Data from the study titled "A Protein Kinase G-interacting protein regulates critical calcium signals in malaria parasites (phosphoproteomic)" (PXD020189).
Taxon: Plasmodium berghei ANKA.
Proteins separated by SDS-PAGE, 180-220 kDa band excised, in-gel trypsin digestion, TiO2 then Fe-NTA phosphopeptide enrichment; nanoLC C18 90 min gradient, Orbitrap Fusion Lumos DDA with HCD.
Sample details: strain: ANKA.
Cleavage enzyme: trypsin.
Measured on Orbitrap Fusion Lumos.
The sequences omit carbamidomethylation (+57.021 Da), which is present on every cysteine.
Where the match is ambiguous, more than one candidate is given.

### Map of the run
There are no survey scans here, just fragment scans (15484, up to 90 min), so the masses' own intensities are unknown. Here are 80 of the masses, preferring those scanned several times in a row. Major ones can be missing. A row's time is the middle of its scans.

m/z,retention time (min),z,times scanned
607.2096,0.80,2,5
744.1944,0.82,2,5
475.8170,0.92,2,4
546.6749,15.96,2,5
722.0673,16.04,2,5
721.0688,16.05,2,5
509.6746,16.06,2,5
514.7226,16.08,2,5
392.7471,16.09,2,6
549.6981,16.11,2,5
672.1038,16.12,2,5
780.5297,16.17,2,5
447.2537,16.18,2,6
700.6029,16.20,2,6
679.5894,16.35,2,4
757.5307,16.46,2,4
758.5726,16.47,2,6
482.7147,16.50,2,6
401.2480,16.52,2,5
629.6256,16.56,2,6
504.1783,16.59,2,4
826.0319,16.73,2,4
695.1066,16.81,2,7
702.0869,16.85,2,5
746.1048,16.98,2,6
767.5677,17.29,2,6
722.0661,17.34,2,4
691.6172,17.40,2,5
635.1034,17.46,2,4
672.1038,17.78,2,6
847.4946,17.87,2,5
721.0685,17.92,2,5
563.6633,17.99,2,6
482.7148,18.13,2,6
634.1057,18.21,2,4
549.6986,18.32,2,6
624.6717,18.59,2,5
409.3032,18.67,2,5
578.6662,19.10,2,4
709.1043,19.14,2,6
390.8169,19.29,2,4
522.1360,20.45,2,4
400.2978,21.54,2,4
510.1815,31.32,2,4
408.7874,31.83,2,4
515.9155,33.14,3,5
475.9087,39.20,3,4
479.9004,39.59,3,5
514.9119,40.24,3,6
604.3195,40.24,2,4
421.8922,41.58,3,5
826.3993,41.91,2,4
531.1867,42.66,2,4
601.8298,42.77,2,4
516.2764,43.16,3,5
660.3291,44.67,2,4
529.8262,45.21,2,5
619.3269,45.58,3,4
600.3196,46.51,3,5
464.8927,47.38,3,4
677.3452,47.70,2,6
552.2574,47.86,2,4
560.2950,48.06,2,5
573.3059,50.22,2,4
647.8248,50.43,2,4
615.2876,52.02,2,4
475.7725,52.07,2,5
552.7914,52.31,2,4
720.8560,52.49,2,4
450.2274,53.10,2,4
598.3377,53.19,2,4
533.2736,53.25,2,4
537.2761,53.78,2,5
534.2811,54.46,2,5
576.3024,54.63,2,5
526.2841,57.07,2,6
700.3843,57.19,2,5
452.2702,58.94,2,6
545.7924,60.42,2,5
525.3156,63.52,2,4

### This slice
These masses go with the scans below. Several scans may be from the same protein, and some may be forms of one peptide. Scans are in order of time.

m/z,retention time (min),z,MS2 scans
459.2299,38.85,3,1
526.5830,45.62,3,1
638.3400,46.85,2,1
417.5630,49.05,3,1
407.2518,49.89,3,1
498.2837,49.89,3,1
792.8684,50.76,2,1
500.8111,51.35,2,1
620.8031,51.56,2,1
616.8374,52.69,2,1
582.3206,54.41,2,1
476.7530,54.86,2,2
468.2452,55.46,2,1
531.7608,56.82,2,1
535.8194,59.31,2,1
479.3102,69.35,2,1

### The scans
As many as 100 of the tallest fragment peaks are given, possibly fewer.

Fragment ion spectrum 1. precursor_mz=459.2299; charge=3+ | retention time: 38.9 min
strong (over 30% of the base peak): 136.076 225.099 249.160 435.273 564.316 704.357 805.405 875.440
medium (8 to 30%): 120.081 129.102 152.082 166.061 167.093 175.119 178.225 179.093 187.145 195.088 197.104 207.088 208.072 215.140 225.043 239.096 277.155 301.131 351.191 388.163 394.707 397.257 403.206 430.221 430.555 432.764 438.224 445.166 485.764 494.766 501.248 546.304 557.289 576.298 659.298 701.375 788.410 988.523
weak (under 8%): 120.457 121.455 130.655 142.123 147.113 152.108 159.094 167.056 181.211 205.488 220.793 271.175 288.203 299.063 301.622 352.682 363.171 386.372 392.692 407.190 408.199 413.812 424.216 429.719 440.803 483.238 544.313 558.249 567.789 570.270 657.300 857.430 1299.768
Fragment assignments:
| m/z | ion |
|---|---|
| 175.12 | y1 +R |
| 288.20 | y2 +L |
| 435.27 | y3 +F |
| 564.32 | y4 +E |
| 701.38 | y5 +H |
| 351.19 | y5++ |
| 788.41 | y6 +S |
| 394.71 | y6++ |
| 875.44 | y7 +S |
| 438.22 | y7++ |
| 988.52 | y8 +L |
| 494.77 | y8++ |
| 576.30 | y9++ +Y |
| 430.22 | y10+++ +H |
| 225.10 | b2 +SH |
| 388.16 | b3 +Y |
| 501.25 | b4 +L |
| 271.18 | y2-NH3 |
| 546.30 | y4-H2O |
| 857.43 | y7-H2O |
| 485.76 | y8-H2O++ |
| 567.79 | y9-NH3++ |
| 207.09 | b2-H2O |
| 483.24 | b4-H2O |
| 570.27 | b5-H2O |
| 657.30 | b6-H2O |
| 197.10 | a2 |
| 249.16 | internal-YL-CO |
| 277.16 | internal-YL |
| 301.13 | internal-HY |
| 120.08 | immonium F |
| 136.08 | immonium Y |
| 430.56 | y10+++ isotope |
Top candidate: SHYLSSHEFLR
Reliability: 99%
Probably mixed in: LTFCHLK/2 at m/z 459.75, with y1 147.11, b2 215.14, y3 397.26, y4 557.29, b5 659.30, y5 704.36, y6 805.41

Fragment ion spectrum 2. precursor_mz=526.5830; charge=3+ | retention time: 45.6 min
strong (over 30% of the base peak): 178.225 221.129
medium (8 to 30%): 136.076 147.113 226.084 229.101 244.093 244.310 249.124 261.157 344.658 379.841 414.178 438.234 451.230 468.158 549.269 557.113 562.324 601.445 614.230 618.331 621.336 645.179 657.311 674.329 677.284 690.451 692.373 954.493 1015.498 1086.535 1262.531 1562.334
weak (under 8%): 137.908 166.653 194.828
Fragment assignments:
| m/z | ion |
|---|---|
| 147.11 | y1 +K |
| 261.16 | y2 +N |
| 674.33 | y5 +FHE |
| 451.23 | y7++ +NL |
| 1015.50 | y8 +N |
| 1086.54 | y9 +A |
| 249.12 | b2 +TF |
| 677.28 | b6 |
| 221.13 | a2 |
| 414.18 | internal-FHE |
Top candidate: TFENANNLFHENK
Reliability: 99%

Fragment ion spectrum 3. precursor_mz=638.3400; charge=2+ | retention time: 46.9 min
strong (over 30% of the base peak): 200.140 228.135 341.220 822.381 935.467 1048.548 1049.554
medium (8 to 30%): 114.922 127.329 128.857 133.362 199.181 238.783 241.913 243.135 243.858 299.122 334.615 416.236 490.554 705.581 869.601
Fragment assignments:
| m/z | ion |
|---|---|
| 822.38 | y8 |
| 935.47 | y9 +I |
| 1048.55 | y10 +I |
| 228.14 | b2 +NI |
| 341.22 | b3 +I |
| 200.14 | a2 |
| 1049.55 | y10 isotope |
Top candidate: NIIISGCSNIGK
Reliability: 90%

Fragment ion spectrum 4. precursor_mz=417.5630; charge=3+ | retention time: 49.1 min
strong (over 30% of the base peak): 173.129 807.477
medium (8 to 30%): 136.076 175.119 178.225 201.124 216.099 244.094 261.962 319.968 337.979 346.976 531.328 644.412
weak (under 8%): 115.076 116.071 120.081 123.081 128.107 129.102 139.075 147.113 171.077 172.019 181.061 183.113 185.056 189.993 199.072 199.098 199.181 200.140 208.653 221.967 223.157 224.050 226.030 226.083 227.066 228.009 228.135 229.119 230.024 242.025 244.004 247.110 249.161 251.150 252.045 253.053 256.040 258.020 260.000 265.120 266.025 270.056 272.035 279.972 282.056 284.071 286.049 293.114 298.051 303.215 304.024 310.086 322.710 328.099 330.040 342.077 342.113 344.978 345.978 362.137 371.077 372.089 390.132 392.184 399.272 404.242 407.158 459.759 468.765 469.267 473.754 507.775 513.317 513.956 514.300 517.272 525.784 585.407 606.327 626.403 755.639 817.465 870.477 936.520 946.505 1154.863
Fragment assignments:
| m/z | ion |
|---|---|
| 175.12 | y1 +R |
| 303.22 | y2 +K |
| 208.65 | y3++ +L |
| 531.33 | y4 +D |
| 644.41 | y5 +L |
| 322.71 | y5++ |
| 807.48 | y6 +Y |
| 404.24 | y6++ |
| 936.52 | y7 +E |
| 468.77 | y7++ |
| 525.78 | y8++ +N |
| 201.12 | b2 +SI |
| 399.27 | y3-NH3 |
| 200.14 | y3-NH3++ |
| 513.32 | y4-H2O |
| 514.30 | y4-NH3 |
| 626.40 | y5-H2O |
| 459.76 | y7-H2O++ |
| 517.27 | y8-NH3++ |
| 183.11 | b2-H2O |
| 173.13 | a2 |
| 216.10 | internal-NE-CO |
| 226.08 | internal-NE-H2O |
| 228.14 | internal-IN |
| 229.12 | internal-LD |
| 244.09 | internal-NE |
| 265.12 | internal-EY-CO |
| 293.11 | internal-EY |
| 392.18 | internal-YLD |
| 407.16 | internal-NEY |
| 136.08 | immonium Y |
| 469.27 | y7++ isotope |
Top candidate: SINEYLDLKR
Reliability: 99%

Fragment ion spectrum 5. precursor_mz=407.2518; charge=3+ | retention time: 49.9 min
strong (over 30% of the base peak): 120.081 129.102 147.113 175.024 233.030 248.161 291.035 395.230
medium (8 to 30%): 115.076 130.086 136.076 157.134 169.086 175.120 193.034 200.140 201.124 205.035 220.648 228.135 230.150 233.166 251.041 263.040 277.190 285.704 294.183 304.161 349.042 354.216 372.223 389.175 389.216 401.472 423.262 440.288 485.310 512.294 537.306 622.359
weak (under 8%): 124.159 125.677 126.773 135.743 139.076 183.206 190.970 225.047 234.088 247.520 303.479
Fragment assignments:
| m/z | ion |
|---|---|
| 147.11 | y1 +K |
| 248.16 | y2 +T |
| 395.23 | y3 +F |
| 622.36 | y5 +NI |
| 129.10 | b2++ +KK |
| 372.22 | b3 +D |
| 485.31 | b4 +I |
| 130.09 | y1-NH3 |
| 230.15 | y2-H2O |
| 354.22 | b3-H2O |
| 120.08 | immonium F |
Top candidate: KKDILNIFTK
Reliability: 99%

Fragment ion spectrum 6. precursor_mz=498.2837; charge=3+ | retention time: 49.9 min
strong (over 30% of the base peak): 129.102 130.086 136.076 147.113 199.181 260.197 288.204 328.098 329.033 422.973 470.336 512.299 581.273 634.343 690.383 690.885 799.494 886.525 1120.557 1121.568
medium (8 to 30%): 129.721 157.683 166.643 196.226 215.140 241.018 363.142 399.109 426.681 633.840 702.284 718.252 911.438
Fragment assignments:
| m/z | ion |
|---|---|
| 147.11 | y1 +K |
| 260.20 | y2 +I |
| 470.34 | y4 +PI |
| 799.49 | y7 +SLE |
| 886.53 | y8 +S |
| 512.30 | y9++ +H |
| 633.84 | y11++ +NE |
| 690.38 | y12++ +L |
| 1120.56 | b10 |
| 129.10 | y1-H2O |
| 130.09 | y1-NH3 |
| 199.18 | a2 |
| 1121.57 | b10 isotope |
Top candidate: ILNEHSSLEPIIK
Reliability: 99%

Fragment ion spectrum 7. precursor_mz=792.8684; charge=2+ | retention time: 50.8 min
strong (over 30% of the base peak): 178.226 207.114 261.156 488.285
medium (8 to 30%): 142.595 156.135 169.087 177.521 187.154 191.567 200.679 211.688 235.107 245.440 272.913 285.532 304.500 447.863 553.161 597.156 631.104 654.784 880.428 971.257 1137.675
Fragment assignments:
| m/z | ion |
|---|---|
| 261.16 | y2 +NK |
| 488.29 | y4 +NI |
| 235.11 | b2 +SF |
| 207.11 | a2 |
Top candidate: SFNDENNYLNINK
Reliability: 70%

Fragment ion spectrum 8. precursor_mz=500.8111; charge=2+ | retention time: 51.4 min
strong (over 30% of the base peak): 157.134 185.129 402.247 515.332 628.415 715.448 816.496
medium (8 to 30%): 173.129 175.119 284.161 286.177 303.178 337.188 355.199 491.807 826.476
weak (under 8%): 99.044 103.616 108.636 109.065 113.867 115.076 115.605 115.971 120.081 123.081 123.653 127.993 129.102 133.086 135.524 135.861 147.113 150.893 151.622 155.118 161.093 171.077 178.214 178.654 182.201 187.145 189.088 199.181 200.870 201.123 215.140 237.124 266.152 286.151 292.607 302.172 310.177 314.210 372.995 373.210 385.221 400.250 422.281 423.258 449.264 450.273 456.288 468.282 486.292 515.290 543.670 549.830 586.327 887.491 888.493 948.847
Fragment assignments:
| m/z | ion |
|---|---|
| 175.12 | y1 +R |
| 303.18 | y2 +Q |
| 402.25 | y3 +V |
| 515.33 | y4 +I |
| 628.42 | y5 +I |
| 715.45 | y6 +S |
| 816.50 | y7 +T |
| 185.13 | b2 +AL |
| 286.18 | b3 +T |
| 373.21 | b4 +S |
| 486.29 | b5 +I |
| 286.15 | y2-NH3 |
| 385.22 | y3-NH3 |
| 456.29 | y8-H2O++ |
| 355.20 | b4-H2O |
| 468.28 | b5-H2O |
| 157.13 | a2 |
| 491.81 | precursor-H2O++ |
| 161.09 | internal-TS-CO |
| 171.08 | internal-TS-H2O |
| 187.15 | internal-LT-CO |
| 189.09 | internal-TS |
| 215.14 | internal-LT |
| 314.21 | internal-SII |
Top candidate: ALTSIIVQR
Reliability: 99%
Probably mixed in: ISTIYIYK/2 at m/z 500.79, with y1 147.11, b2 201.12, b3 302.17, y2 310.18, y3 423.26, y4 586.33, y7 887.49

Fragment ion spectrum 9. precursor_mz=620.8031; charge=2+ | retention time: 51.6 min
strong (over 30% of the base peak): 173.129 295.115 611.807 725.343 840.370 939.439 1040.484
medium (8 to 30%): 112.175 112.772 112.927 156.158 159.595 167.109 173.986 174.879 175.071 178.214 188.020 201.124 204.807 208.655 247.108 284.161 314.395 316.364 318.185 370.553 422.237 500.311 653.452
Fragment assignments:
| m/z | ion |
|---|---|
| 725.34 | y5 |
| 840.37 | y6 +D |
| 939.44 | y7 +V |
| 1040.48 | y8 +T |
| 201.12 | b2 +SL |
| 284.16 | b3-H2O |
| 173.13 | a2 |
Top candidate: SLTVDCYLNR
Reliability: 90%

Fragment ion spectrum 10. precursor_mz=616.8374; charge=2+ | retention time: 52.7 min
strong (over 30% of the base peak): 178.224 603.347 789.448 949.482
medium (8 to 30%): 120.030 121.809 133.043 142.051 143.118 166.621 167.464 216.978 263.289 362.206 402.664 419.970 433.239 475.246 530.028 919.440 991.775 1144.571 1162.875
Fragment assignments:
| m/z | ion |
|---|---|
| 362.21 | y4 |
| 433.24 | y5 +A |
| 603.35 | y7 +GL |
| 789.45 | y9 +SV |
| 949.48 | y10 +C |
| 475.25 | y10++ |
| 143.12 | a2 |
| 133.04 | immonium C(cam) |
Top candidate: LGICSVGLAGTGK
Reliability: 90%

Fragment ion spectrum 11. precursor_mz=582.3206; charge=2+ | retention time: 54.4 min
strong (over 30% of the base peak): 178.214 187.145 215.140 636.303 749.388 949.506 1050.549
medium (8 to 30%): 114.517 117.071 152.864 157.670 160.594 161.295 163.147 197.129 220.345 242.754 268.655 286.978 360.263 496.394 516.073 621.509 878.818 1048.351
Fragment assignments:
| m/z | ion |
|---|---|
| 636.30 | y5 |
| 749.39 | y6 +I |
| 949.51 | y8 +SI |
| 1050.55 | y9 +T |
| 215.14 | b2 +IT |
| 197.13 | b2-H2O |
| 187.15 | a2 |
Top candidate: ITSIISICEK
Reliability: 90%

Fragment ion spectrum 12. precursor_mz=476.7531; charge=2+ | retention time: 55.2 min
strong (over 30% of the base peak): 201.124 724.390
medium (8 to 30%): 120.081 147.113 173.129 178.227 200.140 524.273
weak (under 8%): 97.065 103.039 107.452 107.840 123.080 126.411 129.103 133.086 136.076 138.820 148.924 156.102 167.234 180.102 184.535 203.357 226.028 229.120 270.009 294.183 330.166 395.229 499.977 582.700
Fragment assignments:
| m/z | ion |
|---|---|
| 147.11 | y1 +K |
| 294.18 | y2 +F |
| 395.23 | y3 +T |
| 524.27 | y4 +E |
| 724.39 | y6 +SI |
| 229.12 | b2 +DI |
| 129.10 | y1-H2O |
| 201.12 | a2 |
| 330.17 | internal-SIE |
| 120.08 | immonium F |
Top candidate: DISIETFK
Reliability: 99%

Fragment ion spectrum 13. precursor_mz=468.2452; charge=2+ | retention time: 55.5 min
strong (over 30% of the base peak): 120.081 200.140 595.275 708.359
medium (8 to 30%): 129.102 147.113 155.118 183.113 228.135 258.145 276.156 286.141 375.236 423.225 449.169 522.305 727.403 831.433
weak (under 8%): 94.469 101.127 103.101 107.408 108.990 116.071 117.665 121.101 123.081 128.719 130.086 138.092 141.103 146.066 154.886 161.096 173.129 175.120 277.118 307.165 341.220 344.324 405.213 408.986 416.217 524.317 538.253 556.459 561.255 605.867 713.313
Fragment assignments:
| m/z | ion |
|---|---|
| 147.11 | y1 +K |
| 276.16 | y2 +E |
| 423.23 | y3 +F |
| 538.25 | y4 +D |
| 595.28 | y5 +G |
| 708.36 | y6 +L |
| 228.14 | b2 +NL |
| 341.22 | b3 +L |
| 129.10 | y1-H2O |
| 130.09 | y1-NH3 |
| 258.15 | y2-H2O |
| 405.21 | y3-H2O |
| 200.14 | a2 |
| 277.12 | internal-FE |
| 286.14 | internal-LGD |
| 449.17 | internal-GDFE |
| 120.08 | immonium F |
Top candidate: NLLGDFEK
Reliability: 99%

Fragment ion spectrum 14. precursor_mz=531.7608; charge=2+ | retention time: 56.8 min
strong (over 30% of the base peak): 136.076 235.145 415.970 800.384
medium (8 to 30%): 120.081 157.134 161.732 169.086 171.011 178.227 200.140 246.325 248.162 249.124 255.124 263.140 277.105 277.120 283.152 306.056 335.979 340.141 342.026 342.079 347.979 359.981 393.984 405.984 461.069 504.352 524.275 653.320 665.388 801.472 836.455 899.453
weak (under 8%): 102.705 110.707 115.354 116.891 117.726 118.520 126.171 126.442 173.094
Fragment assignments:
| m/z | ion |
|---|---|
| 248.16 | y2 +TK |
| 524.28 | y4 +FE |
| 653.32 | y5 +E |
| 800.38 | y6 +F |
| 899.45 | y7 +V |
| 263.14 | b2 +YV |
| 235.15 | a2 |
| 249.12 | internal-FE-CO |
| 277.12 | internal-FE |
| 120.08 | immonium F |
| 136.08 | immonium Y |
Top candidate: YVFEFETK
Reliability: 99%

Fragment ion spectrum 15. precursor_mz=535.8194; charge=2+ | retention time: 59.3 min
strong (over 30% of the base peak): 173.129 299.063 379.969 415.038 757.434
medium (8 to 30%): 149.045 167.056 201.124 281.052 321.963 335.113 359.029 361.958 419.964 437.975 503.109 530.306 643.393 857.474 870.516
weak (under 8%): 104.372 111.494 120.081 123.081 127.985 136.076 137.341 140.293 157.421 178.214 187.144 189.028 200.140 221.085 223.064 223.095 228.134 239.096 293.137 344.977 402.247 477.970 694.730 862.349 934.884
Fragment assignments:
| m/z | ion |
|---|---|
| 402.25 | y3 +NLR |
| 530.31 | y4 +Q |
| 643.39 | y5 +L |
| 757.43 | y6 +N |
| 870.52 | y7 +I |
| 201.12 | b2 +SL |
| 173.13 | a2 |
Top candidate: SLINLQNLR
Reliability: 99%

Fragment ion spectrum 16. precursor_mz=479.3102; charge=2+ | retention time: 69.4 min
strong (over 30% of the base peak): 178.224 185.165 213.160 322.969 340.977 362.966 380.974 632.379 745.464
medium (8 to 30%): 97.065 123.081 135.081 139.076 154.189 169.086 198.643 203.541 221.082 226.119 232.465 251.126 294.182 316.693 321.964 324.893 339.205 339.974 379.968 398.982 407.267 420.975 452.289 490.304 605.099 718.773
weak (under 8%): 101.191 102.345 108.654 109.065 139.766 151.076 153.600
Fragment assignments:
| m/z | ion |
|---|---|
| 294.18 | y2 +FK |
| 407.27 | y3 +I |
| 632.38 | y5 +PQ |
| 316.69 | y5++ |
| 745.46 | y6 +I |
| 213.16 | b2 +LV |
| 185.17 | a2 |
| 339.21 | internal-IPQ |
| 452.29 | internal-IPQI |
Top candidate: LVIPQIFK
Reliability: 90%

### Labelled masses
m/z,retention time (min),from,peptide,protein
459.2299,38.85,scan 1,SHYLSSHEFLR,"Dynein heavy chain, putative (A0A509AM44)"
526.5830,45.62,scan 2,TFENANNLFHENK,"Dynein heavy chain, putative (A0A509AM44)"
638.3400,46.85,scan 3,NIIISGCSNIGK,"Dynein heavy chain, putative (A0A509AM44)"
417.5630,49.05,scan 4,SINEYLDLKR,"Dynein heavy chain, putative (A0A509AM44)"
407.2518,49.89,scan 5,KKDILNIFTK,"Dynein heavy chain, putative (A0A509AM44)"
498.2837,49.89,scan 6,ILNEHSSLEPIIK,"Dynein heavy chain, putative (A0A509AM44)"
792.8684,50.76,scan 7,SFNDENNYLNINK (uncertain),"Dynein heavy chain, putative (A0A509AM44), if the peptide is right"
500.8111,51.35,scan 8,ALTSIIVQR,"Dynein heavy chain, putative (A0A509AM44)"
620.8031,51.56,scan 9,SLTVDCYLNR,"Dynein heavy chain, putative (A0A509AM44)"
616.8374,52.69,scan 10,LGICSVGLAGTGK,"Dynein heavy chain, putative (A0A509AM44)"
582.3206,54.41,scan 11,ITSIISICEK,"Dynein heavy chain, putative (A0A509AM44)"
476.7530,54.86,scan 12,DISIETFK,"Dynein heavy chain, putative (A0A509AM44)"
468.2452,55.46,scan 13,NLLGDFEK,"Dynein heavy chain, putative (A0A509AM44)"
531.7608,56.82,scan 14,YVFEFETK,"Dynein heavy chain, putative (A0A509AM44)"
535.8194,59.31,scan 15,SLINLQNLR,"Dynein heavy chain, putative (A0A509AM44)"
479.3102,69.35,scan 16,LVIPQIFK,"Dynein heavy chain, putative (A0A509AM44)"

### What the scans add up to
- Scans 1, 2, 3, 4, 5, 6, 8, 9, 10, 11, 12, 13, 14, 15 and 16: 15 peptides of Dynein heavy chain, putative (PBANKA_0615700, A0A509AM44). These scans cover residues 443-450, 547-554, 671-679, 987-996, 1158-1167, 1510-1522, 2755-2776, 2842-2852, 3295-3307, 3979-3987, 4155-4167, 4239-4248, 4481-4488 and 4542-4549 of its 5249 residues. Scan 7 may belong here too.